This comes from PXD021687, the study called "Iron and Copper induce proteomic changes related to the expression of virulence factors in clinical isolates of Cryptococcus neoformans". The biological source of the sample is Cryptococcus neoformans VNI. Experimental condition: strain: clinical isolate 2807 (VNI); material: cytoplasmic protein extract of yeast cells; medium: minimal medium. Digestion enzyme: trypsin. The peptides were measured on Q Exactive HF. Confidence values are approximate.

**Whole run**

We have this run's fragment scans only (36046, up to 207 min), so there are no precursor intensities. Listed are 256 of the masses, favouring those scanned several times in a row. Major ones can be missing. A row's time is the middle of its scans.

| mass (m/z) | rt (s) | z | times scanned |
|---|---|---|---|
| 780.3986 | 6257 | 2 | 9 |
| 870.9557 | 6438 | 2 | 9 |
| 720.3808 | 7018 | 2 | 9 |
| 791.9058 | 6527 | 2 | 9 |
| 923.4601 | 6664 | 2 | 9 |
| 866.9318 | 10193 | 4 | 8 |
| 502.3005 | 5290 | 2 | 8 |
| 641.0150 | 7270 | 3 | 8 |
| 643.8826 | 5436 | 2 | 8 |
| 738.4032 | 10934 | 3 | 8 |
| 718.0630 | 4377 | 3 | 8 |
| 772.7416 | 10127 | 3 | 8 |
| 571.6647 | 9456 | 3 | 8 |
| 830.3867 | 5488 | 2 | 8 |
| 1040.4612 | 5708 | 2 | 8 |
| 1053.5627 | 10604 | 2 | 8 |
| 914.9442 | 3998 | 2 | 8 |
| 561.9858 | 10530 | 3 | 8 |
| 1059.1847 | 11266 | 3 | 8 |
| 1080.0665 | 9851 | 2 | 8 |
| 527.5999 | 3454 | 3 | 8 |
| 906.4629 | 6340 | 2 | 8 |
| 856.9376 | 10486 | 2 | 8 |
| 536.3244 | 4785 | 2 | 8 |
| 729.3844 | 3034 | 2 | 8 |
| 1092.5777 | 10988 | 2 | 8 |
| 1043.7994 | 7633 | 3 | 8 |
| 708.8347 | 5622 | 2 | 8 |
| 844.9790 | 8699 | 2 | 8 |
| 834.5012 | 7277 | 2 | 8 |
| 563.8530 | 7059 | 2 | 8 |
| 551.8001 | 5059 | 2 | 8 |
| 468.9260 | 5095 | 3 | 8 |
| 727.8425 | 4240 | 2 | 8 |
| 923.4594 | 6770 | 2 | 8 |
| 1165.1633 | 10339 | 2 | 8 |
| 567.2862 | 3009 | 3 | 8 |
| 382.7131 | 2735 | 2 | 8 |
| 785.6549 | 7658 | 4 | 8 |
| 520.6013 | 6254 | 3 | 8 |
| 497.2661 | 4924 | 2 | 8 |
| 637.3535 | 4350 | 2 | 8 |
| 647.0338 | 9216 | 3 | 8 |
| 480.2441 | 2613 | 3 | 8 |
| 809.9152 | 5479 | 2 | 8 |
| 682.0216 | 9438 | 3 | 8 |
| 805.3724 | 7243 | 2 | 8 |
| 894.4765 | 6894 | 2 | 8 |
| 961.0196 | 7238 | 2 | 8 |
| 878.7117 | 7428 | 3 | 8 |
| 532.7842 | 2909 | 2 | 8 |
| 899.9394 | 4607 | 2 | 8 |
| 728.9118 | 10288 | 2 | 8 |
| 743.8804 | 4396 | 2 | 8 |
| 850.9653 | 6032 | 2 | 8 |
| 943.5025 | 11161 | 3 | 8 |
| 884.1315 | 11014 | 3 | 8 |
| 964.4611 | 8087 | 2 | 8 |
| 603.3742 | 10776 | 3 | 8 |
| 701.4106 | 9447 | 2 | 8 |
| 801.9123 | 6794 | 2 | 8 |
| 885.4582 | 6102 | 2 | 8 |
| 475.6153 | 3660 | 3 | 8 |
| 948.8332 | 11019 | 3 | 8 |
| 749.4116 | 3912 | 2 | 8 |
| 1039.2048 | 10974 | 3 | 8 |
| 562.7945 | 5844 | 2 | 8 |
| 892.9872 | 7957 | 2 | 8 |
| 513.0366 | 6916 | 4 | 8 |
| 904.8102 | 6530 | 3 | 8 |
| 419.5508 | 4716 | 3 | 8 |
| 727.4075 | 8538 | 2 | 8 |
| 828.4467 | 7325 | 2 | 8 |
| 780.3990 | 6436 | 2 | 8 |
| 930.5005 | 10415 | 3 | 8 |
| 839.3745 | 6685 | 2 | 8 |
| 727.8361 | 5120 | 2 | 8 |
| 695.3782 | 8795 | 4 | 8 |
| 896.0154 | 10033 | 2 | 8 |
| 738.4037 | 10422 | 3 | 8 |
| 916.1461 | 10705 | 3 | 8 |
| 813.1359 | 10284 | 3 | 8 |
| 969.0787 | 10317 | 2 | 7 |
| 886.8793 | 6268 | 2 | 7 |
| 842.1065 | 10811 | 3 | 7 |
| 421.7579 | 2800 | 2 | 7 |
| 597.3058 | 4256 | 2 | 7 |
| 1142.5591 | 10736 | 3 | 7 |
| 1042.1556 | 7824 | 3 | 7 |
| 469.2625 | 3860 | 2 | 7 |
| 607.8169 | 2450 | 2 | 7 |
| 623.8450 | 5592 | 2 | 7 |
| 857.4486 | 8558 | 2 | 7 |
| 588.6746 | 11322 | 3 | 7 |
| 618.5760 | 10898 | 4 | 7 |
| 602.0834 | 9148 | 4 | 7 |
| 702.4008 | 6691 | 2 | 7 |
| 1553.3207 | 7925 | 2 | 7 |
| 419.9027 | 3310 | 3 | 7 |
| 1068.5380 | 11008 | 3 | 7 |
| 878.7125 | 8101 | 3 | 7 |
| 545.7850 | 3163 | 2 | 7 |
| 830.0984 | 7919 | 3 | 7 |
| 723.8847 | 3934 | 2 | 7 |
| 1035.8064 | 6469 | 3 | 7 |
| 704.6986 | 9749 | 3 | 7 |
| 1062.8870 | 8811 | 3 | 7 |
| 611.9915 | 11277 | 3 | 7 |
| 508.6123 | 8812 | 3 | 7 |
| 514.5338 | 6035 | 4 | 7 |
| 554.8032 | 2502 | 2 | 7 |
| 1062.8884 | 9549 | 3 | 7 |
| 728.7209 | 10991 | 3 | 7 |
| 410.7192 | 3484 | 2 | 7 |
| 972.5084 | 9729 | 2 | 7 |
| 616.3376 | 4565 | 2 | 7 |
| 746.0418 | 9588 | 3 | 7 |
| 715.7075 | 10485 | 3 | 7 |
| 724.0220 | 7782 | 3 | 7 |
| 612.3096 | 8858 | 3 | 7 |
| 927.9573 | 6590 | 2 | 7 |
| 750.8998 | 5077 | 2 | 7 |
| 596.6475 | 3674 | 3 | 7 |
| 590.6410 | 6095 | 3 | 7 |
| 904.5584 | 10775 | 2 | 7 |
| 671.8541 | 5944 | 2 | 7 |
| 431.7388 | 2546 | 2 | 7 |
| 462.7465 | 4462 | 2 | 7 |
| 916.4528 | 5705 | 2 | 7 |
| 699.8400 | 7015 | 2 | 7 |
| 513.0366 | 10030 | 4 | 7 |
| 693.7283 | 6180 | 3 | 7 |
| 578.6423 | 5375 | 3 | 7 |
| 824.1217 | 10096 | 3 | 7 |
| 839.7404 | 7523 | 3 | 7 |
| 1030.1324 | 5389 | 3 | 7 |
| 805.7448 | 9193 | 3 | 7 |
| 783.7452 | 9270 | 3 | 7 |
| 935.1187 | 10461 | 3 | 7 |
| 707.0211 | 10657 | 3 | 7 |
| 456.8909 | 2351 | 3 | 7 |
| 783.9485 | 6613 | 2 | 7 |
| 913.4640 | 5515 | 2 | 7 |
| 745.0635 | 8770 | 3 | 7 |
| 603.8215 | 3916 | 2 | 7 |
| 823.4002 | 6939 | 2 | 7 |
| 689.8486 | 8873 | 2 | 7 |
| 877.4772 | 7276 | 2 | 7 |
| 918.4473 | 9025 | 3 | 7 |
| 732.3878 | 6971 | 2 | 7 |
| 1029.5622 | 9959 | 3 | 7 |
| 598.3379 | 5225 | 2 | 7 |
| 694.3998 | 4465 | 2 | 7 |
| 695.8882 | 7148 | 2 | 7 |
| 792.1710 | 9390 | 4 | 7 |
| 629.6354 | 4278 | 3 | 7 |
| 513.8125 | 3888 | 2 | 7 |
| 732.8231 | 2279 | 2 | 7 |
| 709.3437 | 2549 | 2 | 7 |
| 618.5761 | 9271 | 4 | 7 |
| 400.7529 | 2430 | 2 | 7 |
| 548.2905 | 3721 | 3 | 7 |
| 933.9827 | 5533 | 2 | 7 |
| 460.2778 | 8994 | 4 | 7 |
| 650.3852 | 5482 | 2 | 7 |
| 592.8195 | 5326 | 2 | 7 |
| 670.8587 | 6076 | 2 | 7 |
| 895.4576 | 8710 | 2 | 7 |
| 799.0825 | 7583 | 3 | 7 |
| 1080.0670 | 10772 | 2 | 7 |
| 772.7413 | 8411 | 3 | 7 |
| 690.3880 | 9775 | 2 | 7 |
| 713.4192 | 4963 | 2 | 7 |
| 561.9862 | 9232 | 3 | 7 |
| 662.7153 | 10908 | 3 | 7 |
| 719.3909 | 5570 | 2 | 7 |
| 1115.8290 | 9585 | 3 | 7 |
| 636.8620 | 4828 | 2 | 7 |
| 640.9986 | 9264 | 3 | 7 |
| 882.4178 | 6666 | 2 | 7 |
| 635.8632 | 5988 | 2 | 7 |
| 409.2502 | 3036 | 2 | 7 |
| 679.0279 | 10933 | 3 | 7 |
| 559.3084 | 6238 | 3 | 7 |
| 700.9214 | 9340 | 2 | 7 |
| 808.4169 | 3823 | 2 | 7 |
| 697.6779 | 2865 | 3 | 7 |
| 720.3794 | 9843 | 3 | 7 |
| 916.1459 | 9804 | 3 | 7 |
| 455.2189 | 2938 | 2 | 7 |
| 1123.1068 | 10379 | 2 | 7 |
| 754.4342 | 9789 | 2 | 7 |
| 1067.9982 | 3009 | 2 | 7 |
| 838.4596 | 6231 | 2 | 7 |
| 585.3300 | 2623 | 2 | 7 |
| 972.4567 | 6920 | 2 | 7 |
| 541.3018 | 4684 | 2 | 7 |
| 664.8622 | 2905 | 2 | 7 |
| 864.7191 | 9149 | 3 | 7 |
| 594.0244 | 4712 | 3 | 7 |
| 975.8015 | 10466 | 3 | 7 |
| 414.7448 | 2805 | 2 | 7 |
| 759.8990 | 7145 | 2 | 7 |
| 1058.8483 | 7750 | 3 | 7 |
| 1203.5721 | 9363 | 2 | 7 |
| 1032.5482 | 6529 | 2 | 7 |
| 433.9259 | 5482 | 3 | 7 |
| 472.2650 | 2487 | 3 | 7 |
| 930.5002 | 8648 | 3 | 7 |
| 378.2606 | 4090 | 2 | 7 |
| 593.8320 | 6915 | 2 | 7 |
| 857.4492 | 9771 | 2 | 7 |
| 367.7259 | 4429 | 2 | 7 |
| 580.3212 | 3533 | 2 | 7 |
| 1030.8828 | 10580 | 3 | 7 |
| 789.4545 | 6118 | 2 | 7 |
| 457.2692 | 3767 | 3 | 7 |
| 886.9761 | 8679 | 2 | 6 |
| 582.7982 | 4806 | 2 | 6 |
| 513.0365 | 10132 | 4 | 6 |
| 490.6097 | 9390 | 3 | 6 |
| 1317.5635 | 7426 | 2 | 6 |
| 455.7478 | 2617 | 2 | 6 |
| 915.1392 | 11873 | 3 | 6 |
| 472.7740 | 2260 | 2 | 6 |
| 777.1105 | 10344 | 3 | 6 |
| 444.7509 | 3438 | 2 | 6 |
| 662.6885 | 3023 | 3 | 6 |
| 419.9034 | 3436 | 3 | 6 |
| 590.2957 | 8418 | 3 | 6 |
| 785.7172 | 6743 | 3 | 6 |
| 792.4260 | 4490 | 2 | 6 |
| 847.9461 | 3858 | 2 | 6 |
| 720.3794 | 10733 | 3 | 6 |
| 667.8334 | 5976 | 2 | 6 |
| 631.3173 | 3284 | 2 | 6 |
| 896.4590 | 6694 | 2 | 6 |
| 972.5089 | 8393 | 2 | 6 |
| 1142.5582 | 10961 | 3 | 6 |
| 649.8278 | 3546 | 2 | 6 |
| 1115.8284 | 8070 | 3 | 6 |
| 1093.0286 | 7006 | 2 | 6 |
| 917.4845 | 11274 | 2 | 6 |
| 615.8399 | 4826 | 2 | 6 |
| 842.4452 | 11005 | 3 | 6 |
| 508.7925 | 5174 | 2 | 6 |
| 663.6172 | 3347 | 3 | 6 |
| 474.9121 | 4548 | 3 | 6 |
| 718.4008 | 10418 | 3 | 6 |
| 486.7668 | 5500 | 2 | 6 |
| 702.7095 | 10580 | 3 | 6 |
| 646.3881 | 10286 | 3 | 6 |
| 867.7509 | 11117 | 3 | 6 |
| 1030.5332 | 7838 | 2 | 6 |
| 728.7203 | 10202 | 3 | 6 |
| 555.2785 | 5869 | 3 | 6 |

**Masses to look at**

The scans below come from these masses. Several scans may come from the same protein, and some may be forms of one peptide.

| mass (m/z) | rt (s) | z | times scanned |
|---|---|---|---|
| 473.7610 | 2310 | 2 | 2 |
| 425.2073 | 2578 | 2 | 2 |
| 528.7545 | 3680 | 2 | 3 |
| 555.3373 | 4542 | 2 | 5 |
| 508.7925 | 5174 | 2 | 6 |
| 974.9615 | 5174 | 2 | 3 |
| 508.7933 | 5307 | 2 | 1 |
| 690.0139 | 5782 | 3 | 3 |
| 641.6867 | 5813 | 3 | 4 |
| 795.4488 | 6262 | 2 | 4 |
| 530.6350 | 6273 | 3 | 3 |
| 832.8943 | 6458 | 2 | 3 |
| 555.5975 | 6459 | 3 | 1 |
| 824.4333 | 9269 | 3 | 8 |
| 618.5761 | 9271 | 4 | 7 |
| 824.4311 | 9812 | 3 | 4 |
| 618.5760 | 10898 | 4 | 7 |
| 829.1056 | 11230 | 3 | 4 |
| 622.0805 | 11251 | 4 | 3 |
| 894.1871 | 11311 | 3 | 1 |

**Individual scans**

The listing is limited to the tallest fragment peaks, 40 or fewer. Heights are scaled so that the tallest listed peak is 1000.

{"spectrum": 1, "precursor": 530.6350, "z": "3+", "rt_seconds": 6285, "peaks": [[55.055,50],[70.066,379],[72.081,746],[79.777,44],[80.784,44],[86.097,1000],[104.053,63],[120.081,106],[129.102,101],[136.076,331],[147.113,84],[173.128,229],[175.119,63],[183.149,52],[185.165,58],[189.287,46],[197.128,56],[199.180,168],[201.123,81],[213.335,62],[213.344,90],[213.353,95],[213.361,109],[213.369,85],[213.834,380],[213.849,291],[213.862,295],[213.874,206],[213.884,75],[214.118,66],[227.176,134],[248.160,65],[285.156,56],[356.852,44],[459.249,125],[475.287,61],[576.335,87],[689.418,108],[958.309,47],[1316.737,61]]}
Matches:
1) VNALSPGYVLTNLTK (99%)
Protein: D-arabinitol 2-dehydrogenase (CNAG_02925, J9VH84)
Annotation: 70.07 immonium P, 72.08 immonium V, 86.10 immonium L/I, 129.10 y1-H2O, 136.08 immonium Y, 147.11 y1, 173.13 int(LS-CO), 201.12 int(LS), 214.12 b2, 248.16 y2, 285.16 b3, 475.29 y4, 576.34 y5, 689.42 y6

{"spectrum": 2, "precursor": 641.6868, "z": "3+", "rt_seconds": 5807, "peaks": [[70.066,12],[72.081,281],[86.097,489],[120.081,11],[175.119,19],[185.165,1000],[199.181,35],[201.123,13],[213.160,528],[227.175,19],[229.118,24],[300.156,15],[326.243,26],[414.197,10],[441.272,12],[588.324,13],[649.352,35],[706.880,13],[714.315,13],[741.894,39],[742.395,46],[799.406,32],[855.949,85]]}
Matches:
1) VILDANPVLRDEWLNR (90%)
Protein: D-arabinitol 2-dehydrogenase (CNAG_02925, J9VH84)
Annotation: 70.07 immonium P, 72.08 immonium V, 86.10 immonium L/I, 175.12 y1, 185.17 a2, 199.18 int(IL-CO), 201.12 int(LD-CO), 213.16 b2, 227.18 int(IL), 229.12 int(LD), 300.16 int(LDA), 326.24 b3, 414.20 int(LDAN), 441.27 b4, 588.32 y4, 649.35 y10++, 741.89 y12++, 742.40 y12++ iso1, 799.41 y13++, 855.95 y14++

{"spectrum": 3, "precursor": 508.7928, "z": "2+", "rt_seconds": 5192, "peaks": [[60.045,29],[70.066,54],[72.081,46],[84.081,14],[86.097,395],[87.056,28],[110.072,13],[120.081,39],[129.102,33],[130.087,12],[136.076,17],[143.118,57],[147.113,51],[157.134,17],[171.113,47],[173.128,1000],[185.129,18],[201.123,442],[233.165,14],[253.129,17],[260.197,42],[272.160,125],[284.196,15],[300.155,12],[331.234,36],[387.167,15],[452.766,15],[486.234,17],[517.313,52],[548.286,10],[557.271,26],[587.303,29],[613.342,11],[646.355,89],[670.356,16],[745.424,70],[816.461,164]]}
Matches:
1) SLAVEWALK (99%)
Protein: D-arabinitol 2-dehydrogenase (CNAG_02925, J9VH84)
Annotation: 60.05 a1, 72.08 immonium V, 84.08 immonium K-NH3, 86.10 immonium L/I, 129.10 y1-H2O, 130.09 y1-NH3, 143.12 int(AV-CO), 147.11 y1, 157.13 int(LA-CO), 171.11 int(AV), 173.13 a2, 185.13 int(LA), 201.12 b2, 260.20 y2, 272.16 b3, 284.20 int(LAV), 300.16 int(AVE), 331.23 y3, 387.17 int(EWA), 486.23 int(AVEW), 517.31 y4, 646.36 y5, 745.42 y6, 816.46 y7

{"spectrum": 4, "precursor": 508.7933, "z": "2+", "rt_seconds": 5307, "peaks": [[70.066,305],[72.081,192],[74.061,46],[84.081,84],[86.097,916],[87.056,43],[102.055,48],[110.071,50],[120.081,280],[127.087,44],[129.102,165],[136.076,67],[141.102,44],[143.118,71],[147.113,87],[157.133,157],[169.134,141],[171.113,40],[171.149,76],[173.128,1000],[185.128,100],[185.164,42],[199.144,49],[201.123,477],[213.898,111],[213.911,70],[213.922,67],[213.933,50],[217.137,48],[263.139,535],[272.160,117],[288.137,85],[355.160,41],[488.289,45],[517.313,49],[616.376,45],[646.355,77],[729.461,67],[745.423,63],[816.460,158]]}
Same precursor as scan 3, but 2 min later. Recurring here: scan 3's b2, b3, y1, y4, y5, y6 and y7.
Matches:
1) SLAVEWALK (99%)
Protein: D-arabinitol 2-dehydrogenase (CNAG_02925, J9VH84)
Annotation: 72.08 immonium V, 84.08 immonium K-NH3, 86.10 immonium L/I, 102.06 immonium E, 129.10 y1-H2O, 143.12 int(AV-CO), 147.11 y1, 157.13 int(LA-CO), 171.11 int(AV), 173.13 a2, 185.13 int(LA), 201.12 b2, 272.16 b3, 517.31 y4, 646.36 y5, 745.42 y6, 816.46 y7

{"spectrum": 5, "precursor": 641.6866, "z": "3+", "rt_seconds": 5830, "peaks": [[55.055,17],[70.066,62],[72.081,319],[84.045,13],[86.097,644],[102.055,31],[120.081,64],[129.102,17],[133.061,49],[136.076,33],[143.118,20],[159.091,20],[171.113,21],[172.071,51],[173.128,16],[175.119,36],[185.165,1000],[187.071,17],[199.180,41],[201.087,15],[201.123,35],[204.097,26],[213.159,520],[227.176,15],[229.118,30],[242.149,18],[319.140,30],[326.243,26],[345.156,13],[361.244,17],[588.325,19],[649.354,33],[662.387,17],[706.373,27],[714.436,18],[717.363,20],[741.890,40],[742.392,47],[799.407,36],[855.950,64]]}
The same precursor as scan 2 and at about the same time. The peaks in common include scan 2's b2, b3, y1, y4, y10++, y12++, y13++ and y14++.
Matches:
1) VILDANPVLRDEWLNR (99%)
Protein: D-arabinitol 2-dehydrogenase (CNAG_02925, J9VH84)
Annotation: 70.07 immonium P, 72.08 immonium V, 84.05 immonium E-H2O, 86.10 immonium L/I, 102.06 immonium E, 159.09 immonium W, 175.12 y1, 185.17 a2, 187.07 int(DA), 199.18 int(IL-CO), 201.12 int(LD-CO), 213.16 b2, 227.18 int(IL), 229.12 int(LD), 326.24 b3, 588.33 y4, 649.35 y10++, 706.37 y11++, 717.36 y5, 741.89 y12++, 742.39 y12++ iso1, 799.41 y13++, 855.95 y14++

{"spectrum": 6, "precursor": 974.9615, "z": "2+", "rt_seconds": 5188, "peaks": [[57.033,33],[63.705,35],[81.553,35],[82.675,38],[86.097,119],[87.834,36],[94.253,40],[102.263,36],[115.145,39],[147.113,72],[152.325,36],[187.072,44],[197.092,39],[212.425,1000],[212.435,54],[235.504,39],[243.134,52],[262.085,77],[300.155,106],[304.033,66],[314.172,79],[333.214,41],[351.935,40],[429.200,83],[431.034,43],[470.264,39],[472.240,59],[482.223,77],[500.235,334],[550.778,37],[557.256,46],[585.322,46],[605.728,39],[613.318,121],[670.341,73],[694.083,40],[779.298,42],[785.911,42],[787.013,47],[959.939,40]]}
Matches:
1) GEIEAIGLGC(+57.02)DVSDEASVK (90%)
Protein: D-arabinitol 2-dehydrogenase (CNAG_02925, J9VH84)
Annotation: 86.10 immonium L/I, 147.11 y1, 187.07 b2, 300.16 b3, 314.17 int(IEA), 333.21 y3, 429.20 b4, 472.24 a5, 482.22 b5-H2O, 500.24 b5, 585.32 a6, 613.32 b6, 670.34 b7

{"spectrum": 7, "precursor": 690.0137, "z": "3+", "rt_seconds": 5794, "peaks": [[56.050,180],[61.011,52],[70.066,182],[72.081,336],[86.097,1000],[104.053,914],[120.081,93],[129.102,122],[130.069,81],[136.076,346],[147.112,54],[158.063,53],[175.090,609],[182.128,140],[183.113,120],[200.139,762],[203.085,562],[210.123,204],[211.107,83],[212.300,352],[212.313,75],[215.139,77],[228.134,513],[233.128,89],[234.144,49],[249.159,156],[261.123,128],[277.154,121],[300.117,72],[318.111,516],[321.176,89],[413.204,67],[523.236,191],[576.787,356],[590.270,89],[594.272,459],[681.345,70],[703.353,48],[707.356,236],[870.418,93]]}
Matches:
1) MADPSDLKGAVIYLASDSSK (90%)
Protein: D-arabinitol 2-dehydrogenase (CNAG_02925, J9VH84)
Annotation: 70.07 immonium P, 72.08 immonium V, 86.10 immonium L/I, 104.05 immonium M, 129.10 y1-H2O, 136.08 immonium Y, 147.11 y1, 175.09 a2, 203.09 b2, 228.13 int(GAV), 234.14 y2, 249.16 int(IY-CO), 277.15 int(IY), 300.12 int(DPS), 318.11 b3, 321.18 y3, 413.20 int(PSDL), 523.24 y5, 594.27 y6, 681.35 b13++, 707.36 y7, 870.42 y8

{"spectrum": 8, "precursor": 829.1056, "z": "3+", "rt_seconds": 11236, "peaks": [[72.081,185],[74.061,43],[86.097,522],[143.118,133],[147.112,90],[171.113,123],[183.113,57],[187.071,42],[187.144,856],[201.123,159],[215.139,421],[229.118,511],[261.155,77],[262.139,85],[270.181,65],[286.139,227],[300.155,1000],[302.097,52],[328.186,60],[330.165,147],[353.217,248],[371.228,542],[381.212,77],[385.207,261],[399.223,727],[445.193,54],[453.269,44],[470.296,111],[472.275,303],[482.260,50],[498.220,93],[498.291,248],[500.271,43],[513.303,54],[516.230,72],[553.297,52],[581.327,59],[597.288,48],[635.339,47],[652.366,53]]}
Matches:
1) LDAVVTAAGIVENFVAHE(+14.02)YPIDK (20%)
2) LDAVVTAAGIVE(+14.02)NFVAHEYPIDK (15%)
Protein: D-arabinitol 2-dehydrogenase (CNAG_02925, J9VH84), if the peptide is right
Annotation (top candidate): 72.08 immonium V, 74.06 y1++, 86.10 immonium L/I, 143.12 int(AV-CO), 147.11 y1, 171.11 int(AV), 187.07 int(DA), 201.12 a2, 229.12 b2, 262.14 y2, 270.18 int(AVV), 286.14 int(DAV), 300.16 b3, 371.23 a4, 381.21 b4-H2O, 385.21 int(DAVV), 399.22 b4, 470.30 a5, 472.28 y4, 498.29 b5, 581.33 b6-H2O, 635.34 y5, 652.37 b7-H2O

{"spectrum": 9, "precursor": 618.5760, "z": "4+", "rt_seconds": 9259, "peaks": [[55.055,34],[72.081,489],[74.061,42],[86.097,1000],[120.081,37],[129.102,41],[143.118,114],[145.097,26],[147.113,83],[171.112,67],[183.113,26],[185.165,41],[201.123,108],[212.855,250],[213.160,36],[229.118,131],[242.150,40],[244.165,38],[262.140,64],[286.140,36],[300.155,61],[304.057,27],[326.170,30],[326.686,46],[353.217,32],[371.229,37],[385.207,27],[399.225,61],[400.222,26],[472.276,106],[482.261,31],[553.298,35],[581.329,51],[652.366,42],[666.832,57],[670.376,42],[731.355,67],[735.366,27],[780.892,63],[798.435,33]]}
Matches:
1) LDAVVTAAGIVENFVAHEYPIDK (99%)
Protein: D-arabinitol 2-dehydrogenase (CNAG_02925, J9VH84)
Annotation: 72.08 immonium V, 74.06 y1++, 86.10 immonium L/I, 120.08 immonium F, 129.10 y1-H2O, 143.12 int(AV-CO), 147.11 y1, 171.11 int(AV), 185.17 int(IV-CO), 201.12 a2, 213.16 int(IV), 229.12 b2, 242.15 int(AGI), 262.14 y2, 286.14 int(DAV), 300.16 b3, 326.17 int(PID), 371.23 a4, 385.21 int(DAVV), 399.23 b4, 472.28 y4, 581.33 b6-H2O, 652.37 b7-H2O, 666.83 y11++, 670.38 b7, 731.36 y12++, 780.89 y13++, 798.44 b9

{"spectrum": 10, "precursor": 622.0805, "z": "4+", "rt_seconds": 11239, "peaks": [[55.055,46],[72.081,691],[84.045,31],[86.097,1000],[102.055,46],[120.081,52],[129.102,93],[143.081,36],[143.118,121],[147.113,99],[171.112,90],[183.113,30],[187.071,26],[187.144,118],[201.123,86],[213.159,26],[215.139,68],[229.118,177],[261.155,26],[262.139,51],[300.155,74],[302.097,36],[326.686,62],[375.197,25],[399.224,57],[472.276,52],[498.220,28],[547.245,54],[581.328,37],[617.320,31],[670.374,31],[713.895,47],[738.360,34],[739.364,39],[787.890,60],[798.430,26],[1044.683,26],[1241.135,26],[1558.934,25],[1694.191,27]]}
Matches:
1) LDAVVTAAGIVENFVAHE(+14.02)YPIDK (20%)
2) LDAVVTAAGIVE(+14.02)NFVAHEYPIDK (15%)
Protein: D-arabinitol 2-dehydrogenase (CNAG_02925, J9VH84), if the peptide is right
Annotation (top candidate): 72.08 immonium V, 84.05 immonium E-H2O, 86.10 immonium L/I, 102.06 immonium E, 120.08 immonium F, 129.10 y1-H2O, 143.08 int(AA), 143.12 int(AV-CO), 147.11 y1, 171.11 int(AV), 187.07 int(DA), 201.12 a2, 213.16 int(IV), 229.12 b2, 262.14 y2, 300.16 b3, 399.22 b4, 472.28 y4, 581.33 b6-H2O, 670.37 b7, 738.36 y12++, 787.89 y13++, 798.43 b9

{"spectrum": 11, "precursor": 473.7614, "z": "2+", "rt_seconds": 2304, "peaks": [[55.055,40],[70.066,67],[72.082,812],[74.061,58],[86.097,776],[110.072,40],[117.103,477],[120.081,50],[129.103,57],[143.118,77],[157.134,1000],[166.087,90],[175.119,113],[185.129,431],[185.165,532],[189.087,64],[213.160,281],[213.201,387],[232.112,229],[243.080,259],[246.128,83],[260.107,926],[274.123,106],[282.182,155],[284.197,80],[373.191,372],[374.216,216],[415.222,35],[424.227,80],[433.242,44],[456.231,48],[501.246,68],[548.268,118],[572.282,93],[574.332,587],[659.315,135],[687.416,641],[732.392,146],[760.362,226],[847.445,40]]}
Matches:
1) VC(+57.02)LVTGAAR (99%)
Protein: D-arabinitol 2-dehydrogenase (CNAG_02925, J9VH84)
Annotation: 72.08 immonium V, 74.06 immonium T, 86.10 immonium L/I, 175.12 y1, 232.11 a2, 246.13 int(C(+57.02)L-CO), 260.11 b2, 274.12 int(C(+57.02)L), 373.19 b3, 374.22 y4, 415.22 y8-H2O++, 424.23 y8++, 574.33 y6, 687.42 y7, 847.45 y8
Another precursor seems to contribute: VIAIDSGAAK, 2+, precursor 472.77. Ions: 213.16 b2, 284.20 b3, 433.24 y5, 548.27 y6, 732.39 y8

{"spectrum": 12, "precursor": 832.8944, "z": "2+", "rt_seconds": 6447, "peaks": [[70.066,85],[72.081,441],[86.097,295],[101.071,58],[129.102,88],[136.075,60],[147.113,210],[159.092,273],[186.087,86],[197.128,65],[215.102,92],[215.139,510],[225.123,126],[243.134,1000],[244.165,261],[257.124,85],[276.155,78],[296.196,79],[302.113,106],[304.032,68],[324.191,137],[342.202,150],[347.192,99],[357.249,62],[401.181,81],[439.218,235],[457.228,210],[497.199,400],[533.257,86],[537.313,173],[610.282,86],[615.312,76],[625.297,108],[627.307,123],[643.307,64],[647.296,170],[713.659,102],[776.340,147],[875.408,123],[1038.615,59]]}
Matches:
1) ELVDWFVENGEAEK (99%)
Protein: D-arabinitol 2-dehydrogenase (CNAG_02925, J9VH84)
Annotation: 72.08 immonium V, 86.10 immonium L/I, 129.10 y1-H2O, 147.11 y1, 159.09 immonium W, 215.10 int(VD), 215.14 a2, 225.12 b2-H2O, 243.13 b2, 276.16 y2, 302.11 int(DW), 324.19 b3-H2O, 342.20 b3, 347.19 y3, 401.18 int(VDW), 439.22 b4-H2O, 457.23 b4, 533.26 y5, 615.31 a5, 625.30 b5-H2O, 643.31 b5, 647.30 y6, 776.34 y7, 875.41 y8

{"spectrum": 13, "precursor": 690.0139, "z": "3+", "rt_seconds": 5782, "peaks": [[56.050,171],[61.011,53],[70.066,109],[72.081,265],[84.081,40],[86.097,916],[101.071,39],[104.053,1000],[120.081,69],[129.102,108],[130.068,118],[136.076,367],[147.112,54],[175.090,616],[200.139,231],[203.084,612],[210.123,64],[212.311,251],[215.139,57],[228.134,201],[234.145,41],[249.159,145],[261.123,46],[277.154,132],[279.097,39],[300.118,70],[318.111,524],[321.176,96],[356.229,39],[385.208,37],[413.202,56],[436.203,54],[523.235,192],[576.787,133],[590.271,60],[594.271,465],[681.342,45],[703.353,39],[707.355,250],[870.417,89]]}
Same precursor as scan 7 and at about the same time. The peaks in common include scan 7's b13++, y1, y2, y3, y5, y6, y7 and y8.
Matches:
1) MADPSDLKGAVIYLASDSSK (99%)
Protein: D-arabinitol 2-dehydrogenase (CNAG_02925, J9VH84)
Annotation: 70.07 immonium P, 72.08 immonium V, 84.08 immonium K-NH3, 86.10 immonium L/I, 104.05 immonium M, 129.10 y1-H2O, 136.08 immonium Y, 147.11 y1, 175.09 a2, 203.08 b2, 228.13 int(GAV), 234.15 y2, 249.16 int(IY-CO), 277.15 int(IY), 300.12 int(DPS), 318.11 b3, 321.18 y3, 356.23 int(KGAV), 413.20 int(PSDL), 436.20 y4, 523.24 y5, 594.27 y6, 681.34 b13++, 707.36 y7, 870.42 y8

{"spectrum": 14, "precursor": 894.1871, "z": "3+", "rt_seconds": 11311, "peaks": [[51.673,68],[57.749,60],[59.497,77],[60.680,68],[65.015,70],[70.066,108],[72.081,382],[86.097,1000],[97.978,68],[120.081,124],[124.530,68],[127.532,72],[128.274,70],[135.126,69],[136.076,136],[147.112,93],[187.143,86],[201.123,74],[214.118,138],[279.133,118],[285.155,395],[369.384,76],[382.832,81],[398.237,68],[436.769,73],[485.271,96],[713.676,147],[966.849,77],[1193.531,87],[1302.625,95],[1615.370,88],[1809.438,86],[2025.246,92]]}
Matches:
1) VNALSPGYVLTNLTKVILDANPVLR (60%)
Protein: D-arabinitol 2-dehydrogenase (CNAG_02925, J9VH84), if the peptide is right
Annotation: 70.07 immonium P, 72.08 immonium V, 86.10 immonium L/I, 136.08 immonium Y, 201.12 int(LS), 214.12 b2, 285.16 b3, 398.24 b4, 485.27 b5

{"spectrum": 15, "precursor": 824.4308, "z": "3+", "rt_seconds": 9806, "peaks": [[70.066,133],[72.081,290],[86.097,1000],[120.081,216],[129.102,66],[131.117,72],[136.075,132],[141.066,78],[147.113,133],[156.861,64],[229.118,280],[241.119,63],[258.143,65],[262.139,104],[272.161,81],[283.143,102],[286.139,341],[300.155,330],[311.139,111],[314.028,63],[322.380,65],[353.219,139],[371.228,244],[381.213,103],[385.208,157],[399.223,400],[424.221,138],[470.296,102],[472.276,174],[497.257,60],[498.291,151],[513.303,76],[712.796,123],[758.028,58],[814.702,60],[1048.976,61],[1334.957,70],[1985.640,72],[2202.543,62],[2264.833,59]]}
Same neutral mass as scan 9, in a different charge state, but 9 min later. Recurring here: scan 9's b2, b3, b4, y1, y2 and y4.
Matches:
1) LDAVVTAAGIVENFVAHEYPIDK (90%)
Protein: D-arabinitol 2-dehydrogenase (CNAG_02925, J9VH84)
Annotation: 70.07 immonium P, 72.08 immonium V, 86.10 immonium L/I, 120.08 immonium F, 129.10 y1-H2O, 136.08 immonium Y, 147.11 y1, 229.12 b2, 262.14 y2, 272.16 a3, 286.14 int(DAV), 300.16 b3, 371.23 a4, 381.21 b4-H2O, 385.21 int(DAVV), 399.22 b4, 470.30 a5, 472.28 y4, 498.29 b5

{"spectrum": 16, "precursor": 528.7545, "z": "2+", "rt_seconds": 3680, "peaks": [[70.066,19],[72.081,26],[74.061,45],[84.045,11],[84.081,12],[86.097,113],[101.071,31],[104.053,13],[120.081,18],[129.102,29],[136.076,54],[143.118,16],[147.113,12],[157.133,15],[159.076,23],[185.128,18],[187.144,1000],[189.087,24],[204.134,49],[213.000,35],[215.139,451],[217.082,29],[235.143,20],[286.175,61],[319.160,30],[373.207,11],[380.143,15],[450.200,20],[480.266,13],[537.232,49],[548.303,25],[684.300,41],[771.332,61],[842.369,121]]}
Matches:
1) TLASFSMDGK (99%)
Protein: D-arabinitol 2-dehydrogenase (CNAG_02925, J9VH84)
Annotation: 74.06 a1, 84.08 immonium K-NH3, 86.10 immonium L/I, 104.05 immonium M, 120.08 immonium F, 129.10 y1-H2O, 147.11 y1, 157.13 int(LA-CO), 159.08 int(AS), 185.13 int(LA), 187.14 a2, 204.13 y2, 215.14 b2, 286.18 b3, 319.16 y3, 373.21 b4, 450.20 y4, 537.23 y5, 684.30 y6, 771.33 y7, 842.37 y8

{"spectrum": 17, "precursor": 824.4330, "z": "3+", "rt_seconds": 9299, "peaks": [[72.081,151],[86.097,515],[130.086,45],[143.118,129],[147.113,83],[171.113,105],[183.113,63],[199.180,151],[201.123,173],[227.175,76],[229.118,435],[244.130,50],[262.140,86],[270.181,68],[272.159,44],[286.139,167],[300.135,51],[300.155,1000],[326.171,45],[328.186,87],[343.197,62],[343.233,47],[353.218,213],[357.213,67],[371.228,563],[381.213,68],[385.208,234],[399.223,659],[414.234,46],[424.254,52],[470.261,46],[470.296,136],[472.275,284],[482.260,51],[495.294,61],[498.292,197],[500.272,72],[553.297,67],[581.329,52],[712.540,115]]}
Same neutral mass as scan 9, in a different charge state. Shared peaks include that scan's b2, b3, b4, y1, y2 and y4.
Matches:
1) LDAVVTAAGIVENFVAHEYPIDK (90%)
Protein: D-arabinitol 2-dehydrogenase (CNAG_02925, J9VH84)
Annotation: 72.08 immonium V, 86.10 immonium L/I, 130.09 y1-NH3, 143.12 int(AV-CO), 147.11 y1, 171.11 int(AV), 201.12 a2, 229.12 b2, 244.13 y2-H2O, 262.14 y2, 270.18 int(AVV), 272.16 a3, 286.14 int(DAV), 300.16 b3, 326.17 int(PID), 343.20 int(VTAA), 357.21 y3-H2O, 371.23 a4, 381.21 b4-H2O, 385.21 int(DAVV), 399.22 b4, 470.30 a5, 472.28 y4, 498.29 b5, 581.33 b6-H2O

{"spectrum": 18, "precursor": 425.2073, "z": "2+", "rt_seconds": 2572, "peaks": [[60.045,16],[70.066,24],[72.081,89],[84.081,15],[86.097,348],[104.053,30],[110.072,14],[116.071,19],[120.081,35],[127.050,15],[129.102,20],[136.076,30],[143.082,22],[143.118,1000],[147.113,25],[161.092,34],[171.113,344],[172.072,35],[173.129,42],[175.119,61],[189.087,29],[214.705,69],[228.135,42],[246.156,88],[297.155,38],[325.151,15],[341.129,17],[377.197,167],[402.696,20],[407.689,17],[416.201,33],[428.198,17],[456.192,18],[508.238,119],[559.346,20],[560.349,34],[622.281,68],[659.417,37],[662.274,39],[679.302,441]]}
Matches:
1) GLGNMMAR (99%)
Protein: D-arabinitol 2-dehydrogenase (CNAG_02925, J9VH84)
Annotation: 86.10 immonium L/I, 104.05 immonium M, 143.12 a2, 171.11 b2, 172.07 int(GN), 175.12 y1, 228.14 b3, 246.16 y2, 325.15 b4-NH3, 377.20 y3, 416.20 precursor-H2O++, 456.19 b5-NH3, 508.24 y4, 622.28 y5, 662.27 y6-NH3, 679.30 y6

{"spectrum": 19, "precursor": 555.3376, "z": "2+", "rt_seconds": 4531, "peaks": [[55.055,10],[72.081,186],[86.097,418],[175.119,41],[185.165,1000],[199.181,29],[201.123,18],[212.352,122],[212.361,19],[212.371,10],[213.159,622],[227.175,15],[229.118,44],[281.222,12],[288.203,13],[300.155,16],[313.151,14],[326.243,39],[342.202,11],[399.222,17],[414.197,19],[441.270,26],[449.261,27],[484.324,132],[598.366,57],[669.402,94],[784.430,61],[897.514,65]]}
Against scan 5, this peptide measures about 813.38 Da lighter. The peaks in common include scan 5's b2, b3 and y1. Shifted by that mass, divided by the ion's charge: that scan's y14++ to 449.26 (y8++ here).
Matches:
1) VILDANPVLR (99%)
Protein: D-arabinitol 2-dehydrogenase (CNAG_02925, J9VH84)
Annotation: 72.08 immonium V, 86.10 immonium L/I, 175.12 y1, 185.17 a2, 199.18 int(IL-CO), 201.12 int(LD-CO), 213.16 b2, 227.18 int(IL), 229.12 int(LD), 288.20 y2, 300.16 int(LDA), 326.24 b3, 342.20 int(ILD), 414.20 int(LDAN), 441.27 b4, 449.26 y8++, 484.32 y4, 598.37 y5, 669.40 y6, 784.43 y7, 897.51 y8

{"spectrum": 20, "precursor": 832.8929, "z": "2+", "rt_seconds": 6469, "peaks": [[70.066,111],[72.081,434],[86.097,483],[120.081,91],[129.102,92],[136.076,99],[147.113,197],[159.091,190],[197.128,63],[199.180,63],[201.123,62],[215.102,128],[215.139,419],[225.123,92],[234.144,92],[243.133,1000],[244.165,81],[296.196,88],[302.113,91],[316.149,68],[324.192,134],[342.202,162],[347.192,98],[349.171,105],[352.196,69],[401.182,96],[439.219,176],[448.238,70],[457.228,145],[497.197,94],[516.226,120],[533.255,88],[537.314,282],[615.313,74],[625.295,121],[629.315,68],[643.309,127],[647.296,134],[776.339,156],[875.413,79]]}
The same precursor as scan 12 and at about the same time. Recurring here: scan 12's b4, b5, y1, y3, y5, y6, y7 and y8.
Matches:
1) ELVDWFVENGEAEK (99%)
Protein: D-arabinitol 2-dehydrogenase (CNAG_02925, J9VH84)
Annotation: 72.08 immonium V, 86.10 immonium L/I, 120.08 immonium F, 129.10 y1-H2O, 147.11 y1, 159.09 immonium W, 215.10 int(VD), 215.14 a2, 225.12 b2-H2O, 243.13 b2, 302.11 int(DW), 324.19 b3-H2O, 342.20 b3, 347.19 y3, 401.18 int(VDW), 439.22 b4-H2O, 457.23 b4, 516.23 y5-NH3, 533.26 y5, 615.31 a5, 625.30 b5-H2O, 643.31 b5, 647.30 y6, 776.34 y7, 875.41 y8
Another precursor seems to contribute: SDLEALSIQC(+57.02)VVDSK, 2+, precursor 832.41. Ions: 234.14 y2, 316.15 b3, 349.17 y3, 448.24 y4, 629.32 b6

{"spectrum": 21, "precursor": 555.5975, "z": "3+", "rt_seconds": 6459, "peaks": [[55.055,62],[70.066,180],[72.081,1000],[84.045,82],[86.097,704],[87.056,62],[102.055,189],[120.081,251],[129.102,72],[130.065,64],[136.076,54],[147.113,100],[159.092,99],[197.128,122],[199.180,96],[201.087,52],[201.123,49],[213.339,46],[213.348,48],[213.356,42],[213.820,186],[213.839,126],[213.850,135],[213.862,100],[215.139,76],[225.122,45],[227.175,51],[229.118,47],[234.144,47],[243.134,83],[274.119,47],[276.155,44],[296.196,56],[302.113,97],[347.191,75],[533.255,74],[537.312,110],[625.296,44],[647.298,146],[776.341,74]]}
Same neutral mass as scan 20, in a different charge state and at about the same time. Recurring here: scan 20's b2, y1, y3, y5, y6 and y7.
Matches:
1) ELVDWFVENGEAEK (99%)
Protein: D-arabinitol 2-dehydrogenase (CNAG_02925, J9VH84)
Annotation: 72.08 immonium V, 84.05 immonium E-H2O, 86.10 immonium L/I, 87.06 immonium N, 102.06 a1, 120.08 immonium F, 129.10 y1-H2O, 147.11 y1, 159.09 immonium W, 201.09 int(EA), 201.12 int(VE-CO), 215.14 a2, 225.12 b2-H2O, 229.12 int(VE), 243.13 b2, 274.12 int(DW-CO), 276.16 y2, 302.11 int(DW), 347.19 y3, 533.26 y5, 625.30 b5-H2O, 647.30 y6, 776.34 y7

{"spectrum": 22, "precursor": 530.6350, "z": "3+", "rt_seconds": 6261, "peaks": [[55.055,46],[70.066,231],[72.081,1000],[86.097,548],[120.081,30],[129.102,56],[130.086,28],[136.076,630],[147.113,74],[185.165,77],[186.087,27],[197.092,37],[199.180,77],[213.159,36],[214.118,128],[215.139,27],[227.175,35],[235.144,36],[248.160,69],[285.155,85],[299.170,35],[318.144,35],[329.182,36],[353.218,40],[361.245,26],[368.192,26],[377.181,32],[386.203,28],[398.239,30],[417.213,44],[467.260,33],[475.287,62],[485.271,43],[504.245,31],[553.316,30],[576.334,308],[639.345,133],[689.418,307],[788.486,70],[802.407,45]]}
The same precursor as scan 1 and at about the same time. The peaks in common include scan 1's b2, b3, y1, y2, y4, y5 and y6.
Matches:
1) VNALSPGYVLTNLTK (99%)
Protein: D-arabinitol 2-dehydrogenase (CNAG_02925, J9VH84)
Annotation: 70.07 immonium P, 72.08 immonium V, 86.10 immonium L/I, 129.10 y1-H2O, 130.09 y1-NH3, 136.08 immonium Y, 147.11 y1, 185.17 int(VL-CO), 186.09 int(NA), 197.09 b2-NH3, 213.16 int(VL), 214.12 b2, 215.14 int(LT), 248.16 y2, 285.16 b3, 299.17 int(NAL), 318.14 int(PGY), 329.18 int(LTN), 361.25 y3, 386.20 int(NALS), 398.24 b4, 417.21 int(PGYV), 467.26 b5-H2O, 475.29 y4, 485.27 b5, 553.32 y10++, 576.33 y5, 639.35 b7, 689.42 y6, 788.49 y7, 802.41 b8

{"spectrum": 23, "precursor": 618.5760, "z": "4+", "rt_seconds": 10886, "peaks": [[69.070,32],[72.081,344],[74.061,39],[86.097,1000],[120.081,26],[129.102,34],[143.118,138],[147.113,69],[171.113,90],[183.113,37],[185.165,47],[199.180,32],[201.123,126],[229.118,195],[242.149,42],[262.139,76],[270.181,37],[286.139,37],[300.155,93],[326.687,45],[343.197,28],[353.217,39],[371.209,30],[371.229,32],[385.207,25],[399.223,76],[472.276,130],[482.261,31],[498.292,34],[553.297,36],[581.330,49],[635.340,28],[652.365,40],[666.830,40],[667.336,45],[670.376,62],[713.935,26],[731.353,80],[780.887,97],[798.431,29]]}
The same precursor as scan 9, but 27 min later. The peaks in common include scan 9's b9, y1, y1++, y2, y4, y11++, y12++ and y13++.
Matches:
1) LDAVVTAAGIVENFVAHEYPIDK (99%)
Protein: D-arabinitol 2-dehydrogenase (CNAG_02925, J9VH84)
Annotation: 72.08 immonium V, 74.06 y1++, 86.10 immonium L/I, 120.08 immonium F, 129.10 y1-H2O, 143.12 int(AV-CO), 147.11 y1, 171.11 int(AV), 201.12 a2, 229.12 b2, 242.15 int(AGI), 262.14 y2, 270.18 int(AVV), 286.14 int(DAV), 300.16 b3, 343.20 int(VTAA), 371.23 a4, 385.21 int(DAVV), 399.22 b4, 472.28 y4, 498.29 b5, 581.33 b6-H2O, 635.34 y5, 652.37 b7-H2O, 666.83 y11++, 667.34 y11++ iso1, 670.38 b7, 731.35 y12++, 780.89 y13++, 798.43 b9

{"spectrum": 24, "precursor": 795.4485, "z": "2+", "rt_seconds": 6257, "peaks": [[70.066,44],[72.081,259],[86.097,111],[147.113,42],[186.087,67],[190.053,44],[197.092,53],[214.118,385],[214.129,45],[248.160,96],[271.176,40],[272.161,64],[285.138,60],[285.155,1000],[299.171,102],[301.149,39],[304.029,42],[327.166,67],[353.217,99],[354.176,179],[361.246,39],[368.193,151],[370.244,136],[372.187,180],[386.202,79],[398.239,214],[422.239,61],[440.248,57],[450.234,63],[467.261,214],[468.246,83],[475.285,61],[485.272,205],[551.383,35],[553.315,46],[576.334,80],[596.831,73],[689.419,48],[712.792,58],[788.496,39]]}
Same neutral mass as scan 1, at another charge and at about the same time. Recurring here: that scan's b2, b3, y1, y2, y4, y5 and y6.
Matches:
1) VNALSPGYVLTNLTK (99%)
Protein: D-arabinitol 2-dehydrogenase (CNAG_02925, J9VH84)
Annotation: 70.07 immonium P, 72.08 immonium V, 86.10 immonium L/I, 147.11 y1, 186.09 int(NA), 197.09 b2-NH3, 214.12 b2, 248.16 y2, 272.16 int(ALS), 285.16 b3, 299.17 int(NAL), 361.25 y3, 370.24 a4, 386.20 int(NALS), 398.24 b4, 467.26 b5-H2O, 468.25 b5-NH3, 475.29 y4, 485.27 b5, 553.32 y10++, 576.33 y5, 596.83 y11++, 689.42 y6

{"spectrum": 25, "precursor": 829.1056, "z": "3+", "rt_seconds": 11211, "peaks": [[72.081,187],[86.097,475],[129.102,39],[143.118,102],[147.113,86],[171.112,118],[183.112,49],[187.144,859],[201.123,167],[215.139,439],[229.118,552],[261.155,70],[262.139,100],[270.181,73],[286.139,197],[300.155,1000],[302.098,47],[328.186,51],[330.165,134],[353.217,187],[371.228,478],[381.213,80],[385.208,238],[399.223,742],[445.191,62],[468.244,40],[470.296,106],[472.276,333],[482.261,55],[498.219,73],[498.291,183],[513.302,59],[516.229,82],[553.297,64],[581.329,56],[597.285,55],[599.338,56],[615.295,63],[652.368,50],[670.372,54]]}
Matches:
1) LDAVVTAAGIVENFVAHE(+14.02)YPIDK (20%)
2) LDAVVTAAGIVE(+14.02)NFVAHEYPIDK (15%)
Protein: D-arabinitol 2-dehydrogenase (CNAG_02925, J9VH84), if the peptide is right
Annotation (top candidate): 72.08 immonium V, 86.10 immonium L/I, 129.10 y1-H2O, 143.12 int(AV-CO), 147.11 y1, 171.11 int(AV), 201.12 a2, 229.12 b2, 262.14 y2, 270.18 int(AVV), 286.14 int(DAV), 300.16 b3, 371.23 a4, 381.21 b4-H2O, 385.21 int(DAVV), 399.22 b4, 470.30 a5, 472.28 y4, 498.29 b5, 581.33 b6-H2O, 599.34 b6, 652.37 b7-H2O, 670.37 b7

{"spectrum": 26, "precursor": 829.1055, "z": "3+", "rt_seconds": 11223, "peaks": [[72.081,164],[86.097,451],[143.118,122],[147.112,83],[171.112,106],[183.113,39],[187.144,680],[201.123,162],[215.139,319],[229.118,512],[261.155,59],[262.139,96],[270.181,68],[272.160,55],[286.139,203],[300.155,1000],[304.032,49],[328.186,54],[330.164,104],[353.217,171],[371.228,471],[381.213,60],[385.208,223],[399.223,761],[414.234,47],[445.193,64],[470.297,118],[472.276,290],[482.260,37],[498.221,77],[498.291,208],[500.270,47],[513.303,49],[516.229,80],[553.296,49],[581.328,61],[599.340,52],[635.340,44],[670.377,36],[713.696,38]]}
Matches:
1) LDAVVTAAGIVENFVAHE(+14.02)YPIDK (20%)
2) LDAVVTAAGIVE(+14.02)NFVAHEYPIDK (15%)
Protein: D-arabinitol 2-dehydrogenase (CNAG_02925, J9VH84), if the peptide is right
Annotation (top candidate): 72.08 immonium V, 86.10 immonium L/I, 143.12 int(AV-CO), 147.11 y1, 171.11 int(AV), 201.12 a2, 229.12 b2, 262.14 y2, 270.18 int(AVV), 272.16 a3, 286.14 int(DAV), 300.16 b3, 371.23 a4, 381.21 b4-H2O, 385.21 int(DAVV), 399.22 b4, 470.30 a5, 472.28 y4, 498.29 b5, 581.33 b6-H2O, 599.34 b6, 635.34 y5, 670.38 b7

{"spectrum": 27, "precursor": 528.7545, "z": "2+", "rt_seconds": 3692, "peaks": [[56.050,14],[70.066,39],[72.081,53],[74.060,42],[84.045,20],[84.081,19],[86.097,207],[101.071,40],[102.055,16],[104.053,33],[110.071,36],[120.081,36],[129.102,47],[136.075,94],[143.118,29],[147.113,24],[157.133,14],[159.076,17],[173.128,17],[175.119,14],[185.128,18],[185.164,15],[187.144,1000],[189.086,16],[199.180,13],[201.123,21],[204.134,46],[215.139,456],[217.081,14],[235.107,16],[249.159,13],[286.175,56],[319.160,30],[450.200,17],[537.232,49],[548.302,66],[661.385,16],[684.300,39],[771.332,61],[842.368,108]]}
The same precursor as scan 16 and at about the same time. Recurring here: scan 16's y1, y2, y3, y4, y5, y6, y7 and y8.
Matches:
1) TLASFSMDGK (99%)
Protein: D-arabinitol 2-dehydrogenase (CNAG_02925, J9VH84)
Annotation: 74.06 a1, 84.08 immonium K-NH3, 86.10 immonium L/I, 104.05 immonium M, 120.08 immonium F, 129.10 y1-H2O, 147.11 y1, 157.13 int(LA-CO), 159.08 int(AS), 185.13 int(LA), 187.14 a2, 204.13 y2, 215.14 b2, 235.11 int(SF), 286.18 b3, 319.16 y3, 450.20 y4, 537.23 y5, 684.30 y6, 771.33 y7, 842.37 y8

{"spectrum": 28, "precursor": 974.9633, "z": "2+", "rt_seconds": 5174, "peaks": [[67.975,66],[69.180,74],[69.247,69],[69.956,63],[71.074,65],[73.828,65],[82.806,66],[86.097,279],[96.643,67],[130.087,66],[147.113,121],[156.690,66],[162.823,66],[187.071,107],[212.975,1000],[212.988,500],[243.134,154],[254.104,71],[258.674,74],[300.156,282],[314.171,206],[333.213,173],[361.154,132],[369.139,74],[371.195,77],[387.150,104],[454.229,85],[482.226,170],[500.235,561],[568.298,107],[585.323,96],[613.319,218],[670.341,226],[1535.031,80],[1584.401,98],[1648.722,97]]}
The same precursor as scan 6 and at about the same time. Shared peaks include scan 6's b2, b3, b5, b6, b7, y1 and y3.
Matches:
1) GEIEAIGLGC(+57.02)DVSDEASVK (90%)
Protein: D-arabinitol 2-dehydrogenase (CNAG_02925, J9VH84)
Annotation: 86.10 immonium L/I, 130.09 y1-NH3, 147.11 y1, 187.07 b2, 300.16 b3, 314.17 int(IEA), 333.21 y3, 371.20 int(EAIG), 482.23 b5-H2O, 500.24 b5, 585.32 a6, 613.32 b6, 670.34 b7

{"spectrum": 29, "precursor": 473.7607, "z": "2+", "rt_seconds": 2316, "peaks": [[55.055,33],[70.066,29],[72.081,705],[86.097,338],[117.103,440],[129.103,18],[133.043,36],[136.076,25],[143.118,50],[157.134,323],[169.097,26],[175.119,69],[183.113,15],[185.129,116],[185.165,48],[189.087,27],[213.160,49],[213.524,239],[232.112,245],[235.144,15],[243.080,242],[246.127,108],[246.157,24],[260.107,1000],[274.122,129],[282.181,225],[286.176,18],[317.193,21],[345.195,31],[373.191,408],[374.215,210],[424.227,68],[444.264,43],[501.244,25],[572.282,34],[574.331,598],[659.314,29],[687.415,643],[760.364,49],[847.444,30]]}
The same precursor as scan 11 and at about the same time. The peaks in common include scan 11's b2, b3, y1, y4, y6, y7, y8 and y8++.
Matches:
1) VC(+57.02)LVTGAAR (99%)
Protein: D-arabinitol 2-dehydrogenase (CNAG_02925, J9VH84)
Annotation: 72.08 immonium V, 86.10 immonium L/I, 133.04 immonium C(cam), 175.12 y1, 185.17 int(LV-CO), 213.16 int(LV), 232.11 a2, 246.13 int(C(+57.02)L-CO), 246.16 y2, 260.11 b2, 274.12 int(C(+57.02)L), 317.19 y3, 345.20 a3, 373.19 b3, 374.22 y4, 424.23 y8++, 574.33 y6, 687.42 y7, 847.44 y8

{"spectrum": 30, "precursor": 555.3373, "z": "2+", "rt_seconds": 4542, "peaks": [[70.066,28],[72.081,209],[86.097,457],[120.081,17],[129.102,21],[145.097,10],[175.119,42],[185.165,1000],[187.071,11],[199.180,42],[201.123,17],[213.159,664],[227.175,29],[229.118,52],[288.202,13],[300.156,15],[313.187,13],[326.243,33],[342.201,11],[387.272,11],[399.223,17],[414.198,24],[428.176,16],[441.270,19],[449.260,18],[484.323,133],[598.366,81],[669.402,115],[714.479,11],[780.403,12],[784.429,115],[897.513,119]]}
The same precursor as scan 19 and at about the same time. Recurring here: scan 19's y1, y2, y4, y5, y6, y7, y8 and y8++.
Matches:
1) VILDANPVLR (99%)
Protein: D-arabinitol 2-dehydrogenase (CNAG_02925, J9VH84)
Annotation: 70.07 immonium P, 72.08 immonium V, 86.10 immonium L/I, 175.12 y1, 185.17 a2, 187.07 int(DA), 199.18 int(IL-CO), 201.12 int(LD-CO), 213.16 b2, 227.18 int(IL), 229.12 int(LD), 288.20 y2, 300.16 int(LDA), 326.24 b3, 342.20 int(ILD), 387.27 y3, 414.20 int(LDAN), 441.27 b4, 449.26 y8++, 484.32 y4, 598.37 y5, 669.40 y6, 784.43 y7, 897.51 y8

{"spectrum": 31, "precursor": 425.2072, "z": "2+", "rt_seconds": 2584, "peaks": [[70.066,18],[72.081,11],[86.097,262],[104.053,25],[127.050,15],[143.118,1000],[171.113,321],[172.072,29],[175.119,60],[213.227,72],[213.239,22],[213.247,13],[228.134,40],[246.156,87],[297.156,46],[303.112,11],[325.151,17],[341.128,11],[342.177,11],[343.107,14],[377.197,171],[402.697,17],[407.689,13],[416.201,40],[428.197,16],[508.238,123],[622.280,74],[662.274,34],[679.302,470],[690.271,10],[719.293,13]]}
Same precursor as scan 18 and at about the same time. Recurring here: scan 18's b2, b3, y1, y2, y3, y4, y5 and y6.
Matches:
1) GLGNMMAR (99%)
Protein: D-arabinitol 2-dehydrogenase (CNAG_02925, J9VH84)
Annotation: 86.10 immonium L/I, 104.05 immonium M, 143.12 a2, 171.11 b2, 172.07 int(GN), 175.12 y1, 228.13 b3, 246.16 y2, 303.11 int(GNM), 325.15 b4-NH3, 342.18 b4, 377.20 y3, 416.20 precursor-H2O++, 508.24 y4, 622.28 y5, 662.27 y6-NH3, 679.30 y6

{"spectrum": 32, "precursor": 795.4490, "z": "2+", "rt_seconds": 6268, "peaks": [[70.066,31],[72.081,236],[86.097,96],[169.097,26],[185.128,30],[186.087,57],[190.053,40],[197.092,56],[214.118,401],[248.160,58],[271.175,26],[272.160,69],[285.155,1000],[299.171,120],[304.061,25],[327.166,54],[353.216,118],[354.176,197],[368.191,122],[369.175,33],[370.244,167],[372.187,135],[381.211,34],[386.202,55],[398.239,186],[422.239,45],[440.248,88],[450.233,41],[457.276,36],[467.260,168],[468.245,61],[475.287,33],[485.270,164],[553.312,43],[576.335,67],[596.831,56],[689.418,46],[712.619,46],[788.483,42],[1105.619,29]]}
The same neutral mass as scan 1, at another charge and at about the same time. The peaks in common include scan 1's b2, b3, y2, y4, y5 and y6.
Matches:
1) VNALSPGYVLTNLTK (99%)
Protein: D-arabinitol 2-dehydrogenase (CNAG_02925, J9VH84)
Annotation: 70.07 immonium P, 72.08 immonium V, 86.10 immonium L/I, 185.13 int(AL), 186.09 int(NA), 197.09 b2-NH3, 214.12 b2, 248.16 y2, 272.16 int(ALS), 285.16 b3, 299.17 int(NAL), 370.24 a4, 381.21 b4-NH3, 386.20 int(NALS), 398.24 b4, 457.28 y4-H2O, 467.26 b5-H2O, 468.25 b5-NH3, 475.29 y4, 485.27 b5, 553.31 y10++, 576.34 y5, 596.83 y11++, 689.42 y6, 788.48 y7, 1105.62 y10

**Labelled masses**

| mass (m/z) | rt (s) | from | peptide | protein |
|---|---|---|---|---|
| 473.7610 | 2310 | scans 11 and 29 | VC(+57.02)LVTGAAR | D-arabinitol 2-dehydrogenase (J9VH84) |
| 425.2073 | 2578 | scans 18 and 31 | GLGNMMAR | D-arabinitol 2-dehydrogenase (J9VH84) |
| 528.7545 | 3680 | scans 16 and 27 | TLASFSMDGK | D-arabinitol 2-dehydrogenase (J9VH84) |
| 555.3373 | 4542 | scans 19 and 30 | VILDANPVLR | D-arabinitol 2-dehydrogenase (J9VH84) |
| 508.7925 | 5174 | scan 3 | SLAVEWALK | D-arabinitol 2-dehydrogenase (J9VH84) |
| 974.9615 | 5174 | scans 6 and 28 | GEIEAIGLGC(+57.02)DVSDEASVK | D-arabinitol 2-dehydrogenase (J9VH84) |
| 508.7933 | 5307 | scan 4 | SLAVEWALK | D-arabinitol 2-dehydrogenase (J9VH84) |
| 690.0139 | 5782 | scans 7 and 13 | MADPSDLKGAVIYLASDSSK | D-arabinitol 2-dehydrogenase (J9VH84) |
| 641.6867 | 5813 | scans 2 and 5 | VILDANPVLRDEWLNR | D-arabinitol 2-dehydrogenase (J9VH84) |
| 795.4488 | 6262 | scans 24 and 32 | VNALSPGYVLTNLTK | D-arabinitol 2-dehydrogenase (J9VH84) |
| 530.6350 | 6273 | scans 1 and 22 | VNALSPGYVLTNLTK | D-arabinitol 2-dehydrogenase (J9VH84) |
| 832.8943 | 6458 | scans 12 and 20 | ELVDWFVENGEAEK | D-arabinitol 2-dehydrogenase (J9VH84) |
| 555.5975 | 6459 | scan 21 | ELVDWFVENGEAEK | D-arabinitol 2-dehydrogenase (J9VH84) |
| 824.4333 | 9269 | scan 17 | LDAVVTAAGIVENFVAHEYPIDK | D-arabinitol 2-dehydrogenase (J9VH84) |
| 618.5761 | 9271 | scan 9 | LDAVVTAAGIVENFVAHEYPIDK | D-arabinitol 2-dehydrogenase (J9VH84) |
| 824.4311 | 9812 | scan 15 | LDAVVTAAGIVENFVAHEYPIDK | D-arabinitol 2-dehydrogenase (J9VH84) |
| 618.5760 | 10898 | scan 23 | LDAVVTAAGIVENFVAHEYPIDK | D-arabinitol 2-dehydrogenase (J9VH84) |
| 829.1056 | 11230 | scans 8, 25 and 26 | LDAVVTAAGIVENFVAHE(+14.02)YPIDK (only a guess) | D-arabinitol 2-dehydrogenase (J9VH84), if the peptide is right |
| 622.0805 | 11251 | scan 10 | LDAVVTAAGIVENFVAHE(+14.02)YPIDK (only a guess) | D-arabinitol 2-dehydrogenase (J9VH84), if the peptide is right |
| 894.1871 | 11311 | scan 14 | VNALSPGYVLTNLTKVILDANPVLR (uncertain) | D-arabinitol 2-dehydrogenase (J9VH84), if the peptide is right |

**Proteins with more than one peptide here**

- Scans 1, 2, 3, 4, 5, 6, 7, 9, 11, 12, 13, 15, 16, 17, 18, 19, 20, 21, 22, 23, 24, 27, 28, 29, 30, 31 and 32: 11 peptides of D-arabinitol 2-dehydrogenase (CNAG_02925, J9VH84). These scans cover residues 90-116, 142-174, 187-209, 271-279, 283-313 and 319-338 of its 354 residues. Scans 8, 10, 14, 25 and 26 may belong here too.